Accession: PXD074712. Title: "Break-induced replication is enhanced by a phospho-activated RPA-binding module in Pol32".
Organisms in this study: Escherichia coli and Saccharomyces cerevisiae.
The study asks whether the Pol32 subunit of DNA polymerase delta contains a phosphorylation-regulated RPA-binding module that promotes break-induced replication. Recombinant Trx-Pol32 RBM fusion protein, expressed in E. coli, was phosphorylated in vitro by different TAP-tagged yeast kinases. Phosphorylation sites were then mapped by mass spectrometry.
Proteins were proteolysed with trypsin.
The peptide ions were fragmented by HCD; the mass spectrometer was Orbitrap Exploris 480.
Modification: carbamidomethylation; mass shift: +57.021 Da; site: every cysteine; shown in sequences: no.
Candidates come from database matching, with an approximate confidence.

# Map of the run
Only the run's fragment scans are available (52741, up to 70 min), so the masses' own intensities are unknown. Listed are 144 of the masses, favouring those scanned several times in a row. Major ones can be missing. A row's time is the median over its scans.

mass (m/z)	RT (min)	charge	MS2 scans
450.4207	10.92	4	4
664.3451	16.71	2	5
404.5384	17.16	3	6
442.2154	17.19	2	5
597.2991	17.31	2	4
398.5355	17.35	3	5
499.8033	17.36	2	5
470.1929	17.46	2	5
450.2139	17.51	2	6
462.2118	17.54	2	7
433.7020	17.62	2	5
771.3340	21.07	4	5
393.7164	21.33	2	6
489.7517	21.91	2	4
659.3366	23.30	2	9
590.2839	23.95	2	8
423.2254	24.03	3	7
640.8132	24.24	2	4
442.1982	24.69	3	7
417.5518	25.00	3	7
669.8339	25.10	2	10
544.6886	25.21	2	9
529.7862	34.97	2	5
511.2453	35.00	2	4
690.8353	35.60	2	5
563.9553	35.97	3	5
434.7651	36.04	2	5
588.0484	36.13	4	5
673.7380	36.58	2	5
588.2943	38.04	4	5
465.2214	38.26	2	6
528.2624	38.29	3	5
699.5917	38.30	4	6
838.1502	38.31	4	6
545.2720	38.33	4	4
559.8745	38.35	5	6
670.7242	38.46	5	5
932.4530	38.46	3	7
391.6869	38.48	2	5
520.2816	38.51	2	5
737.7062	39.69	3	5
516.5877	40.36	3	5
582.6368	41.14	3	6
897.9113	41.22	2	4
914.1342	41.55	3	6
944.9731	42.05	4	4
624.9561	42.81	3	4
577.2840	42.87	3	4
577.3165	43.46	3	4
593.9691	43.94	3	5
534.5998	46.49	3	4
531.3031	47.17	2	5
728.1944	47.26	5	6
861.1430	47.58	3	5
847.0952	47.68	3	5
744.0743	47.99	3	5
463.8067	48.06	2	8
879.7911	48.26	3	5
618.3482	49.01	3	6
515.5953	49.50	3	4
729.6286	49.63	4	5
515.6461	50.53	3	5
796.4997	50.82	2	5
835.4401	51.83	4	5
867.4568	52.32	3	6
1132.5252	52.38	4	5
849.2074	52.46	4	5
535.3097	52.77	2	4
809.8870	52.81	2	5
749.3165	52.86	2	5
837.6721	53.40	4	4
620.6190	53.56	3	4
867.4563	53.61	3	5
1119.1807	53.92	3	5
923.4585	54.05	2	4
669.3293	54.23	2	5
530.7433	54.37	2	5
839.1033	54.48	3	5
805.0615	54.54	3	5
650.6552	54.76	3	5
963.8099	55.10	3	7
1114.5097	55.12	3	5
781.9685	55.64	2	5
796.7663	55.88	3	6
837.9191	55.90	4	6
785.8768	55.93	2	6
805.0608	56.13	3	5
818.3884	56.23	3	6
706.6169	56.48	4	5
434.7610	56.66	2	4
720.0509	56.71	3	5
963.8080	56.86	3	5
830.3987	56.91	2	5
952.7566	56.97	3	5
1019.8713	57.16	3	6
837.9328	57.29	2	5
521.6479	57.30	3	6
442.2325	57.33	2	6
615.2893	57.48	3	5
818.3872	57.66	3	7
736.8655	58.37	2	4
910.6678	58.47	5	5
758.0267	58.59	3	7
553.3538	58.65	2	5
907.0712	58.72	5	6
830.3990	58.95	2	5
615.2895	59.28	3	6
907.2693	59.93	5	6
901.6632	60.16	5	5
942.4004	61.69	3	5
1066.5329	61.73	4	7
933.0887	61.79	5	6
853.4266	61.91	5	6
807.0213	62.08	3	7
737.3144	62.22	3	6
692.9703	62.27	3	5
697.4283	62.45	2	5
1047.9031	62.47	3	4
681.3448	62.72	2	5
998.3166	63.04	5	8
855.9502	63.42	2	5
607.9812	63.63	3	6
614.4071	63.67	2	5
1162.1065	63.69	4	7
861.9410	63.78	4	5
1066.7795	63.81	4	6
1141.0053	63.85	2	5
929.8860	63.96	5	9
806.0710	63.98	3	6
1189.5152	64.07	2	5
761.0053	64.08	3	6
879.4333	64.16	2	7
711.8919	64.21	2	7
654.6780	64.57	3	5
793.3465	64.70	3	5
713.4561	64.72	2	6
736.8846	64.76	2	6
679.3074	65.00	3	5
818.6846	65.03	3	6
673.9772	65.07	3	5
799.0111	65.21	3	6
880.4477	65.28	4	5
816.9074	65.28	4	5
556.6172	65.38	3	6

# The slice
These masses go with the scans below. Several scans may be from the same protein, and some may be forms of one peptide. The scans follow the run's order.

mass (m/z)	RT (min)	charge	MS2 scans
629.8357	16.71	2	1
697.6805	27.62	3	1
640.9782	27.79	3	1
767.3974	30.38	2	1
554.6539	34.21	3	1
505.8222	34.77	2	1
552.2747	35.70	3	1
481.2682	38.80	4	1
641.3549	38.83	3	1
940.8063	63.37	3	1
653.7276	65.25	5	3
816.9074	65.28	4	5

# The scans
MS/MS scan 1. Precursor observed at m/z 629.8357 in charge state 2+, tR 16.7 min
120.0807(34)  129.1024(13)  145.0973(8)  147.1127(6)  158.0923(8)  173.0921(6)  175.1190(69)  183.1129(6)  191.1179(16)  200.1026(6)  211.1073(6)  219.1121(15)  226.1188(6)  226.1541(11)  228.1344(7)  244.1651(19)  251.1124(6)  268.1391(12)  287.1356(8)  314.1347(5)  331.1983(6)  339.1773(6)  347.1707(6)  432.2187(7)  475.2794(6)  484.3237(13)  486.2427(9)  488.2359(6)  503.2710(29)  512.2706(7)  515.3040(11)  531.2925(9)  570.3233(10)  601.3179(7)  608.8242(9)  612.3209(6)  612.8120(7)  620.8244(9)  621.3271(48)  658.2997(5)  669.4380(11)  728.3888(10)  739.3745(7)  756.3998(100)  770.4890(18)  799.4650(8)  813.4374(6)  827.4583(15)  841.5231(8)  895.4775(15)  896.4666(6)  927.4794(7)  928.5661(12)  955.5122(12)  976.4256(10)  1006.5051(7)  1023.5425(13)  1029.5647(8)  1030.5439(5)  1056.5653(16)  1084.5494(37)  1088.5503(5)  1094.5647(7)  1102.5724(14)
Fragment assignments: 175.1190 [y1+ +R]; 432.2187 [y3+ +QE]; 531.2925 [y4+ +V]; 756.3998 [y6+ +PQ]; 219.1121 [b2+ +FA]; 347.1707 [b3+ +Q]; 503.2710 [b4+ +R]; 728.3888 [b6+ +PQ]; 827.4583 [b7+ +V]; 955.5122 [b8+ +Q]; 1084.5494 [b9+ +E]; 158.0923 [y1-NH3+]; 287.1356 [y2-NH3+]; 739.3745 [y6-NH3+]; 895.4775 [y7-NH3+]; 1023.5425 [y8-NH3+]; 512.2706 [y8-NH3++]; 1094.5647 [y9-NH3+]; 486.2427 [b4-NH3+]; 191.1179 [a2+]; 475.2794 [a4+]; 1056.5653 [a9+]; 620.8244 [p-H2O++]; 621.3271 [p-NH3++]; 200.1026 [int AQ]; 226.1188 [int PQ]; 228.1344 [int QV]; 120.0807 [F immonium]
Sequence: FAQRPQVQER
Certainty: confident

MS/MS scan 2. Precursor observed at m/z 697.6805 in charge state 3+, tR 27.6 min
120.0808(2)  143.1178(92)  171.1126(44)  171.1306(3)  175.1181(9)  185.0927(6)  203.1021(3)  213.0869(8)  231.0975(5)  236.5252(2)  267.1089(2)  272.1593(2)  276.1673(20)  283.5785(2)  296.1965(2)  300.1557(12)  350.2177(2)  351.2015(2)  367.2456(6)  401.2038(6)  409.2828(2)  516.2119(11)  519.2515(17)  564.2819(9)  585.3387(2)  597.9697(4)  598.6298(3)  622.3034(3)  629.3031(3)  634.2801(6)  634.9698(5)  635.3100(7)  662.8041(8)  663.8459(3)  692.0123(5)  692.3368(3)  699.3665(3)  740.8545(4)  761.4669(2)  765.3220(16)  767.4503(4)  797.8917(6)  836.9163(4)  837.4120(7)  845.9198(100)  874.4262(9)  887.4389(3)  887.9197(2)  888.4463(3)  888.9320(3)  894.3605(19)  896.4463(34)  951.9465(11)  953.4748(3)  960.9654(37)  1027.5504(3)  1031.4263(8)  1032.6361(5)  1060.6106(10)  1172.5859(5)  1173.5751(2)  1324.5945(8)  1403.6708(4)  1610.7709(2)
Fragment assignments: 175.1181 [y1+ +R]; 276.1673 [y2+ +T]; 519.2515 [y4+ +NE]; 634.2801 [y5+ +D]; 765.3220 [y6+ +M]; 894.3605 [y7+ +E]; 1031.4263 [y8+ +H]; 516.2119 [y8++]; 1324.5945 [y11+ +PPV]; 662.8041 [y11++]; 740.8545 [y12++ +R]; 845.9198 [y14++ +PL]; 896.4463 [y15++ +T]; 597.9697 [y15+++]; 960.9654 [y16++ +E]; 171.1126 [b2+ +GL]; 300.1557 [b3+ +E]; 401.2038 [b4+ +T]; 767.4503 [b7+ +PLR]; 1060.6106 [b10+ +PPV]; 836.9163 [y14-H2O++]; 837.4120 [y14-NH3++]; 887.4389 [y15-H2O++]; 887.9197 [y15-NH3++]; 143.1178 [a2+]; 272.1593 [a3+]; 692.0123 [p-NH3+++]; 203.1021 [int ET-CO]; 213.0869 [int ET-H2O]; 231.0975 [int ET]; 267.1089 [int HE]; 367.2456 [int PLR]
Sequence: GLETPLRPPVHEMDNETR
Certainty: confident

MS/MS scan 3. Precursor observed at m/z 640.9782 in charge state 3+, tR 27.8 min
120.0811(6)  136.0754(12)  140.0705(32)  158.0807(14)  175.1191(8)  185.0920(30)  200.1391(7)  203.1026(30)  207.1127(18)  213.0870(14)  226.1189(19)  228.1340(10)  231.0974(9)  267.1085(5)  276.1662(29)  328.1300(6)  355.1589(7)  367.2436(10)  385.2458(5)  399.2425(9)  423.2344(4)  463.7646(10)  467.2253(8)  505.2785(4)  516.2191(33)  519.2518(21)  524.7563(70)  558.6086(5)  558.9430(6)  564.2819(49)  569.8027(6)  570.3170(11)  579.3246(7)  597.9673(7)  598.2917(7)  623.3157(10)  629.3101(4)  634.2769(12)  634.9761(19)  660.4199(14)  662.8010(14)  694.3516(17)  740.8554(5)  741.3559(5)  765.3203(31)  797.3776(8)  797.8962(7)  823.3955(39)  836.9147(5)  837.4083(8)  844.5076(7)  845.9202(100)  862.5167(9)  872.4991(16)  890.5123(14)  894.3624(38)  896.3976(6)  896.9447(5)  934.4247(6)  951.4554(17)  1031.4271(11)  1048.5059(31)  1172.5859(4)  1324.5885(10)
Relative to scan 2, this peptide measures about 170.11 Da lighter. Shared peaks include scan 2's y7+, y8+, y8++, y11+, y11++, y12++, y14++ and y15+++. Moved by the same mass: that scan's b4+ to 231.0974 (b2+ here), b10+ to 890.5123 (b8+ here).
Fragment assignments: 175.1191 [y1+ +R]; 276.1662 [y2+ +T]; 519.2518 [y4+ +NE]; 634.2769 [y5+ +D]; 765.3203 [y6+ +M]; 894.3624 [y7+ +E]; 1031.4271 [y8+ +H]; 516.2191 [y8++]; 1324.5885 [y11+ +PPV]; 662.8010 [y11++]; 740.8554 [y12++ +R]; 845.9202 [y14++ +PL]; 564.2819 [y14+++]; 597.9673 [y15+++ +T]; 231.0974 [b2+ +ET]; 890.5123 [b8+]; 823.3955 [b14++]; 836.9147 [y14-H2O++]; 837.4083 [y14-NH3++]; 213.0870 [b2-H2O+]; 579.3246 [b5-H2O+]; 872.4991 [b8-H2O+]; 505.2785 [b9-H2O++]; 569.8027 [b10-H2O++]; 203.1026 [a2+]; 862.5167 [a8+]; 634.9761 [p-H2O+++]; 267.1085 [int HE]; 367.2436 [int PLR]; 660.4199 [int PLRPPV]; 741.3559 [y12++ isotope]
Sequence: ETPLRPPVHEMDNETR
Certainty: confident

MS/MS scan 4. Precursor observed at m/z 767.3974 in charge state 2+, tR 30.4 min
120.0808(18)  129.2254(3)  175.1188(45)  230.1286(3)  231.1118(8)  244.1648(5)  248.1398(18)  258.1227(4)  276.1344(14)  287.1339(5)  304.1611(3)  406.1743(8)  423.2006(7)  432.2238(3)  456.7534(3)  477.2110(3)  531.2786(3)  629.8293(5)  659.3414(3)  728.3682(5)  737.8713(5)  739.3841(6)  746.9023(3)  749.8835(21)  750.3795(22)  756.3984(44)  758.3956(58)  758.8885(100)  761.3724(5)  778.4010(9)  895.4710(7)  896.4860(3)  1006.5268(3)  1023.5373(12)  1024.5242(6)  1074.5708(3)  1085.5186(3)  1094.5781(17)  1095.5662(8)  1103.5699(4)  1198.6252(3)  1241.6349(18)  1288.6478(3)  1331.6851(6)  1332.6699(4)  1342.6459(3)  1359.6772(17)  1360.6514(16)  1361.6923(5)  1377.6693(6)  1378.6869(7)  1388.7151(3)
Compared with scan 1, this peptide measures about 275.12 Da heavier. Recurring here: scan 1's y1+, y3+ and y6+. Moved by the same mass: that scan's b4+ to 778.4010 (b6+ here), b9+ to 1359.6772 (b11+ here).
Fragment assignments: 175.1188 [y1+ +R]; 304.1611 [y2+ +E]; 432.2238 [y3+ +Q]; 531.2786 [y4+ +V]; 659.3414 [y5+ +Q]; 756.3984 [y6+ +P]; 456.7534 [y7++ +R]; 629.8293 [y10++ +FAQ]; 276.1344 [b2+ +QF]; 423.2006 [b3+ +F]; 778.4010 [b6+ +AQR]; 1359.6772 [b11+]; 287.1339 [y2-NH3+]; 739.3841 [y6-NH3+]; 895.4710 [y7-NH3+]; 1023.5373 [y8-NH3+]; 1094.5781 [y9-NH3+]; 1241.6349 [y10-NH3+]; 1388.7151 [y11-NH3+]; 258.1227 [b2-H2O+]; 406.1743 [b3-NH3+]; 477.2110 [b4-NH3+]; 761.3724 [b6-NH3+]; 1342.6459 [b11-NH3+]; 248.1398 [a2+]; 1331.6851 [a11+]; 758.3956 [p-H2O++]; 758.8885 [p-NH3++]; 120.0808 [F immonium]
Sequence: QFFAQRPQVQER
Certainty: confident

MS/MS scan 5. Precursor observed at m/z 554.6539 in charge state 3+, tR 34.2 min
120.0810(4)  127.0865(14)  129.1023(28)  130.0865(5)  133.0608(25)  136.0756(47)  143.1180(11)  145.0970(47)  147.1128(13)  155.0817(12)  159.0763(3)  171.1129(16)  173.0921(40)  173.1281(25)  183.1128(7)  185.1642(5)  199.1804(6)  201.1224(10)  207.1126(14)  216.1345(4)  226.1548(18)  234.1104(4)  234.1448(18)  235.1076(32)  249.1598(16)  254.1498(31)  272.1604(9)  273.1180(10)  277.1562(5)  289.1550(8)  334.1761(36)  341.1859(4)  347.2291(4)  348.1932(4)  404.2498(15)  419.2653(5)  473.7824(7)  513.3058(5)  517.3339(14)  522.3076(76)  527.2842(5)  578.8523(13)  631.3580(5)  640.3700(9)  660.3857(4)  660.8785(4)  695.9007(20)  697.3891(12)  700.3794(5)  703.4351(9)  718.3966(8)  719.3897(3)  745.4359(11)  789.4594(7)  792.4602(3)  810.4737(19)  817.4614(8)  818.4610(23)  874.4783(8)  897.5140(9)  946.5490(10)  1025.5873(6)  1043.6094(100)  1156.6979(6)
Fragment assignments: 147.1128 [y1+ +K]; 234.1448 [y2+ +S]; 347.2291 [y3+ +L]; 404.2498 [y4+ +G]; 517.3339 [y5+ +I]; 703.4351 [y7+ +SV]; 818.4610 [y8+ +D]; 946.5490 [y9+ +K]; 473.7824 [y9++]; 1043.6094 [y10+ +P]; 522.3076 [y10++]; 1156.6979 [y11+ +I]; 578.8523 [y11++]; 660.3857 [y12++ +Y]; 695.9007 [y13++ +A]; 745.4359 [y14++ +V]; 173.0921 [b2+ +AT]; 272.1604 [b3+ +V]; 129.1023 [y1-H2O+]; 130.0865 [y1-NH3+]; 216.1345 [y2-H2O+]; 513.3058 [y10-H2O++]; 155.0817 [b2-H2O+]; 254.1498 [b3-H2O+]; 145.0970 [a2+]; 143.1180 [int VA-CO]; 171.1129 [int VA]; 173.1281 [int TV-CO]; 183.1128 [int TV-H2O]; 201.1224 [int TV]; 207.1126 [int AY-CO]; 226.1548 [int PK]; 235.1076 [int AY]; 249.1598 [int YI-CO]; 277.1562 [int YI]; 334.1761 [int VAY]; 348.1932 [int AYI]; 527.2842 [int PKDSV]; 640.3700 [int PKDSVI]; 136.0756 [Y immonium]
Sequence: ATVAYIPKDSVIGLSK
Certainty: confident

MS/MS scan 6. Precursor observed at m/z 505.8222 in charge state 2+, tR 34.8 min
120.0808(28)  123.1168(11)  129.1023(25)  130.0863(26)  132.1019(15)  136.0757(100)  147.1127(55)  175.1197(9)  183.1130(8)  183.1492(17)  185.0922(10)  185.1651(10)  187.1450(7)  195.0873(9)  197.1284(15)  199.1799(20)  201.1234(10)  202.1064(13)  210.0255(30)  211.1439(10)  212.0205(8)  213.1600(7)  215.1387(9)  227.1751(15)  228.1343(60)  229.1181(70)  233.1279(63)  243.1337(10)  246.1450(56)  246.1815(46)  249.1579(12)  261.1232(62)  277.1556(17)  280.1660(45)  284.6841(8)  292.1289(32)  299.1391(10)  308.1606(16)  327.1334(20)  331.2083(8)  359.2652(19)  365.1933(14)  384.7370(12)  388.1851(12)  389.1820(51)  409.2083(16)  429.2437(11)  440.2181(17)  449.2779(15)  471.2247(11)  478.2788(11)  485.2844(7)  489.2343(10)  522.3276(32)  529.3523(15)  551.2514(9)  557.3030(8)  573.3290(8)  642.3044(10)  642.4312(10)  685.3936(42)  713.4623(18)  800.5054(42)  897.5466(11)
Fragment assignments: 175.1197 [y1+ +R]; 529.3523 [y4+ +ILQ]; 642.4312 [y5+ +I]; 713.4623 [y6+ +A]; 800.5054 [y7+ +S]; 897.5466 [y8+ +P]; 449.2779 [y8++]; 211.1439 [b2+ +LP]; 280.1660 [b3-H2O+]; 183.1492 [a2+]
Sequence: LPSAIILQR
Certainty: probable

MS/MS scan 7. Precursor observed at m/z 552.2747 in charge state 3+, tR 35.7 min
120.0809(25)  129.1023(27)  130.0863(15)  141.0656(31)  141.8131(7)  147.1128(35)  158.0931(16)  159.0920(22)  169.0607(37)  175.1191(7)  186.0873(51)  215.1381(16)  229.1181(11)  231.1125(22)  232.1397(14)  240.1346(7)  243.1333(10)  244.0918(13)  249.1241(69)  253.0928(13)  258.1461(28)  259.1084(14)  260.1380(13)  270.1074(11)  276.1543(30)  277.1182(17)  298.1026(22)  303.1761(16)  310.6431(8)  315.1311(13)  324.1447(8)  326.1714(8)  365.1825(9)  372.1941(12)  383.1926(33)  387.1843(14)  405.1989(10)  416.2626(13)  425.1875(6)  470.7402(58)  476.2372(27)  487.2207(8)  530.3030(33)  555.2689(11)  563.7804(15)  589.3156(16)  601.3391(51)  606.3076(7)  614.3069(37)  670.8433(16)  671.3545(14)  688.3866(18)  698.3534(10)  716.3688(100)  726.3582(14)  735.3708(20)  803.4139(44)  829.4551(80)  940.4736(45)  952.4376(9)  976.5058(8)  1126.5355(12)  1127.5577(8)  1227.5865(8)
Fragment assignments: 147.1128 [y1+ +K]; 276.1543 [y2+ +E]; 405.1989 [y3+ +E]; 476.2372 [y4+ +A]; 589.3156 [y5+ +L]; 688.3866 [y6+ +V]; 803.4139 [y7+ +D]; 940.4736 [y8+ +H]; 470.7402 [y8++]; 1126.5355 [y9+ +W]; 563.7804 [y9++]; 1227.5865 [y10+ +T]; 614.3069 [y10++]; 670.8433 [y11++ +L]; 735.3708 [y12++ +E]; 186.0873 [b2+ +AN]; 315.1311 [b3+ +E]; 129.1023 [y1-H2O+]; 130.0863 [y1-NH3+]; 258.1461 [y2-H2O+]; 387.1843 [y3-H2O+]; 671.3545 [y6-NH3+]; 555.2689 [y9-NH3++]; 726.3582 [y12-H2O++]; 169.0607 [b2-NH3+]; 298.1026 [b3-NH3+]; 158.0931 [a2+]; 215.1381 [int LT]; 243.1333 [int EL]; 244.0918 [int NE]; 253.0928 [int HD]; 324.1447 [int WH]; 159.0920 [W immonium]
Sequence: ANELTWHDVLAEEK
Certainty: confident

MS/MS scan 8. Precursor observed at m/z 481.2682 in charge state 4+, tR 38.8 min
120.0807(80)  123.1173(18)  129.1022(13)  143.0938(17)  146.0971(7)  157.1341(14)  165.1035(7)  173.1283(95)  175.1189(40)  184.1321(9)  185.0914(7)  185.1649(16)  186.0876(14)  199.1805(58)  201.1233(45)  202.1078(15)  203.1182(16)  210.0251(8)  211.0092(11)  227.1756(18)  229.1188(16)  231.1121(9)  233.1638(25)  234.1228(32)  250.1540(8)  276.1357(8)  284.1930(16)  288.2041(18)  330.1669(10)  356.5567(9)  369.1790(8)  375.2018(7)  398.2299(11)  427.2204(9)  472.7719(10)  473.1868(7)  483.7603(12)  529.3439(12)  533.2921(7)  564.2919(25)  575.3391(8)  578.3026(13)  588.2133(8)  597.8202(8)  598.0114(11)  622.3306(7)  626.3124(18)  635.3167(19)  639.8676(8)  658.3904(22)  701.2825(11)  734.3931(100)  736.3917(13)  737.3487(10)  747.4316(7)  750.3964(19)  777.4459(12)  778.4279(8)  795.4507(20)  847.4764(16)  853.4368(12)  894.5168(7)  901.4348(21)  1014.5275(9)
Fragment assignments: 175.1189 [y1+ +R]; 529.3439 [y5+]; 658.3904 [y6+ +E]; 795.4507 [y7+ +H]; 398.2299 [y7++]; 894.5168 [y8+ +V]; 575.3391 [y11++ +AAL]; 639.8676 [y12++ +E]; 747.4316 [y14++ +SK]; 847.4764 [y16++ +SL]; 777.4459 [y7-H2O+]; 778.4279 [y7-NH3+]
Sequence: MPSLSKEAALVHEALVAR
Certainty: probable

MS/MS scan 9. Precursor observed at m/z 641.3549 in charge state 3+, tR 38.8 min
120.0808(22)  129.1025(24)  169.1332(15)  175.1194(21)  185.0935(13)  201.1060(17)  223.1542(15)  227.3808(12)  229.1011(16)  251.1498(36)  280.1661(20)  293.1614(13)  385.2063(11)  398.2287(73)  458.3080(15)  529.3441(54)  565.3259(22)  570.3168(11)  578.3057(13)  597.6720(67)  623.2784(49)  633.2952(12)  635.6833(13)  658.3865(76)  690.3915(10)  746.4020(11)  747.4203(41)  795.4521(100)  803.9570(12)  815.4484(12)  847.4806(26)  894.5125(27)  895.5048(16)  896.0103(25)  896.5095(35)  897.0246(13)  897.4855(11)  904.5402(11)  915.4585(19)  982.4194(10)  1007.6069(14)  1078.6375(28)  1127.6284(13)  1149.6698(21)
The same neutral mass as scan 8, in a different charge state and at about the same time. Shared peaks include that scan's y1+, y5+, y6+, y7+, y7++, y8+, y14++ and y16++.
Fragment assignments: 175.1194 [y1+ +R]; 458.3080 [y4+ +LVA]; 529.3441 [y5+ +A]; 658.3865 [y6+ +E]; 795.4521 [y7+ +H]; 398.2287 [y7++]; 894.5125 [y8+ +V]; 1007.6069 [y9+ +L]; 1078.6375 [y10+ +A]; 1149.6698 [y11+ +A]; 747.4203 [y14++ +SKE]; 803.9570 [y15++ +L]; 847.4806 [y16++ +S]; 565.3259 [y16+++]; 896.0103 [y17++ +P]; 597.6720 [y17+++]; 229.1011 [b2+ +MP]; 915.4585 [b9+]; 1127.6284 [b11+ +LV]; 201.1060 [a2+]; 635.6833 [p-NH3+++]; 185.0935 [int PS]; 385.2063 [int PSLS]; 896.5095 [y17++ isotope]
Sequence: MPSLSKEAALVHEALVAR
Certainty: confident

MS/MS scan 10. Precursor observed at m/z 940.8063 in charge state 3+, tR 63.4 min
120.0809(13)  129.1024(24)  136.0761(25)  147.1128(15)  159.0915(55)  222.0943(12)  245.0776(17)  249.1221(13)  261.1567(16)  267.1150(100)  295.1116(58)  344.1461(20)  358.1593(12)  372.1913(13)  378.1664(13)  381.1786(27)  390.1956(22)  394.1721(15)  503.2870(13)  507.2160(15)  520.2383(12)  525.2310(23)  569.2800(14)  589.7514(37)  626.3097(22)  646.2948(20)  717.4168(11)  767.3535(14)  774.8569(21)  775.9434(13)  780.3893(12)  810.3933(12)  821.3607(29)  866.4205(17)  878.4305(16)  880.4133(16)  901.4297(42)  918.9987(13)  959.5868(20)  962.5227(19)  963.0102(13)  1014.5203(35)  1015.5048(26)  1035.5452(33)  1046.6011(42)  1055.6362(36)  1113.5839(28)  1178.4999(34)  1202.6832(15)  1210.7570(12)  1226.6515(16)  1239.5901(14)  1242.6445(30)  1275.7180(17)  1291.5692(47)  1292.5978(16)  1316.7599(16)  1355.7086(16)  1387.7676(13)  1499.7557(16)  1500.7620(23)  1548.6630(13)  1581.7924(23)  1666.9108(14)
Fragment assignments: 147.1128 [y1+ +K]; 261.1567 [y2+ +N]; 390.1956 [y3+ +E]; 503.2870 [y4+ +I]; 717.4168 [y6+ +TL]; 1055.6362 [y9+ +PKI]; 1316.7599 [y11+ +NF]; 1387.7676 [y12+ +A]; 775.9434 [y13++ +Y]; 1035.5452 [y18++]; 295.1116 [b2+ +MY]; 394.1721 [b3+ +V]; 129.1024 [y1-H2O+]; 372.1913 [y3-H2O+]; 267.1150 [a2+]; 344.1461 [int VDE]; 358.1593 [int DEI]; 378.1664 [int YVD]; 120.0809 [F immonium]; 136.0761 [Y immonium]
Sequence: MYVDEIFSGLDYANFPKITLIENK
Certainty: confident

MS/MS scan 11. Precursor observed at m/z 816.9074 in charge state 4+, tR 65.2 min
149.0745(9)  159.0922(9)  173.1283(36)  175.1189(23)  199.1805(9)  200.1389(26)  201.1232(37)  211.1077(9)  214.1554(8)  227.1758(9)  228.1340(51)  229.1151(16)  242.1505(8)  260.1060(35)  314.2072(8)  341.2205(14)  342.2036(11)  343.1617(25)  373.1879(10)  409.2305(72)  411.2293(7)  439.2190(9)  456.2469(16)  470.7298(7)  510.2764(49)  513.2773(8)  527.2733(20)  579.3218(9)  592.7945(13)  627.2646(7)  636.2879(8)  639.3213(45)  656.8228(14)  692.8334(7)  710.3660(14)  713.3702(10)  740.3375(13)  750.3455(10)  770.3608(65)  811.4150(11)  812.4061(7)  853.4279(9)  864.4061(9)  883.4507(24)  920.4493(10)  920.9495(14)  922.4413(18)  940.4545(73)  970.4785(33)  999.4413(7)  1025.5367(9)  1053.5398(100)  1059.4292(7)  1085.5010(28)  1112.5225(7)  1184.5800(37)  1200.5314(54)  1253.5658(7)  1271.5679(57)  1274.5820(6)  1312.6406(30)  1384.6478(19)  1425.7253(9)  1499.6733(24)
Fragment assignments: 175.1189 [y1+ +R]; 409.2305 [y3+ +PH]; 510.2764 [y4+ +T]; 639.3213 [y5+ +E]; 770.3608 [y6+ +M]; 883.4507 [y7+ +L]; 970.4785 [y8+ +S]; 1085.5010 [y9+ +D]; 1200.5314 [y10+ +D]; 1271.5679 [y11+ +A]; 636.2879 [y11++]; 1384.6478 [y12+ +L]; 692.8334 [y12++]; 1499.6733 [y13+ +D]; 750.3455 [y13++]; 920.4493 [y16++ +LNL]; 201.1232 [b2+ +SL]; 314.2072 [b3+ +I]; 579.3218 [b6+ +AGH]; 710.3660 [b7+ +M]; 811.4150 [b8+ +T]; 940.4545 [b9+ +E]; 470.7298 [b9++]; 1053.5398 [b10+ +I]; 527.2733 [b10++]; 1184.5800 [b11+ +M]; 592.7945 [b11++]; 1312.6406 [b12+ +Q]; 656.8228 [b12++]; 1425.7253 [b13+ +L]; 713.3702 [b13++]; 1253.5658 [y11-H2O+]; 922.4413 [b9-H2O+]; 173.1283 [a2+]; 812.4061 [p-H2O++++]; 199.1805 [int LI-CO]; 200.1389 [int LN-CO]; 214.1554 [int QL-CO]; 227.1758 [int LI]; 228.1340 [int LN]; 242.1505 [int QL]; 260.1060 [int MQ]; 341.2205 [int LLN]; 342.2036 [int LDL]; 343.1617 [int NLD]; 373.1879 [int IMQ]; 456.2469 [int LNLD]; 920.9495 [y16++ isotope]
Sequence: SLIAGHMTEIMQLLNLDLADDSLMETPHR
Certainty: confident

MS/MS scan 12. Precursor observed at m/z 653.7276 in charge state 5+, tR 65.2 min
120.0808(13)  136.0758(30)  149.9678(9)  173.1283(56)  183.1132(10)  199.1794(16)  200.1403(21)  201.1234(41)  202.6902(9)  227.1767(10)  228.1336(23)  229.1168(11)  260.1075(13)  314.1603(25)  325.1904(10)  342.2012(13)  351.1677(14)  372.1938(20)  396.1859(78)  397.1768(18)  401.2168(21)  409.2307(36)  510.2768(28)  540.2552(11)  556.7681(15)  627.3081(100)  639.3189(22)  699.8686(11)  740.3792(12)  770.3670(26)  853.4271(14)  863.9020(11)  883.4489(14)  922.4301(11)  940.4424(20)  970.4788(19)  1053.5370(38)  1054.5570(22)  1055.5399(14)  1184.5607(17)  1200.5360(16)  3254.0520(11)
The same neutral mass as scan 11, in a different charge state and at about the same time. Recurring here: scan 11's b11+, y3+, y4+, y5+, y6+, y7+, y8+ and y10+.
Fragment assignments: 409.2307 [y3+ +PHR]; 510.2768 [y4+ +T]; 639.3189 [y5+ +E]; 770.3670 [y6+ +M]; 883.4489 [y7+ +L]; 970.4788 [y8+ +S]; 1200.5360 [y10+ +DD]; 863.9020 [y15++]; 201.1234 [b2+ +SL]; 940.4424 [b9+]; 1053.5370 [b10+ +I]; 1184.5607 [b11+ +M]; 183.1132 [b2-H2O+]; 922.4301 [b9-H2O+]; 173.1283 [a2+]; 342.2012 [int LDL]
Sequence: SLIAGHMTEIMQLLNLDLADDSLMETPHR
Certainty: probable

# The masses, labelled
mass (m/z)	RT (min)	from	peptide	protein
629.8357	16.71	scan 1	FAQRPQVQER	folE
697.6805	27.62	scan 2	GLETPLRPPVHEMDNETR	folE
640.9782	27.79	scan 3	ETPLRPPVHEMDNETR	folE
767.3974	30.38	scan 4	QFFAQRPQVQER	folE
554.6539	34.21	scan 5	ATVAYIPKDSVIGLSK	folE
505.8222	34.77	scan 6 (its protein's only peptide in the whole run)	LPSAIILQR	mdtK (rests on one peptide)
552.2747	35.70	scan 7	ANELTWHDVLAEEK	ung
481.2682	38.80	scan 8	MPSLSKEAALVHEALVAR	folE
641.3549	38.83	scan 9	MPSLSKEAALVHEALVAR	folE
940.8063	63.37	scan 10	MYVDEIFSGLDYANFPKITLIENK	folE
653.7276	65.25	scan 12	SLIAGHMTEIMQLLNLDLADDSLMETPHR	folE
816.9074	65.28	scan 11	SLIAGHMTEIMQLLNLDLADDSLMETPHR	folE

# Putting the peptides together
- Scans 1, 2, 3, 4, 5, 8, 9, 10, 11 and 12: 8 peptides of GTP cyclohydrolase 1 (folE, P0A6T7). These scans cover residues 1-36, 38-66, 70-93, 122-137 and 143-154 of its 222 residues.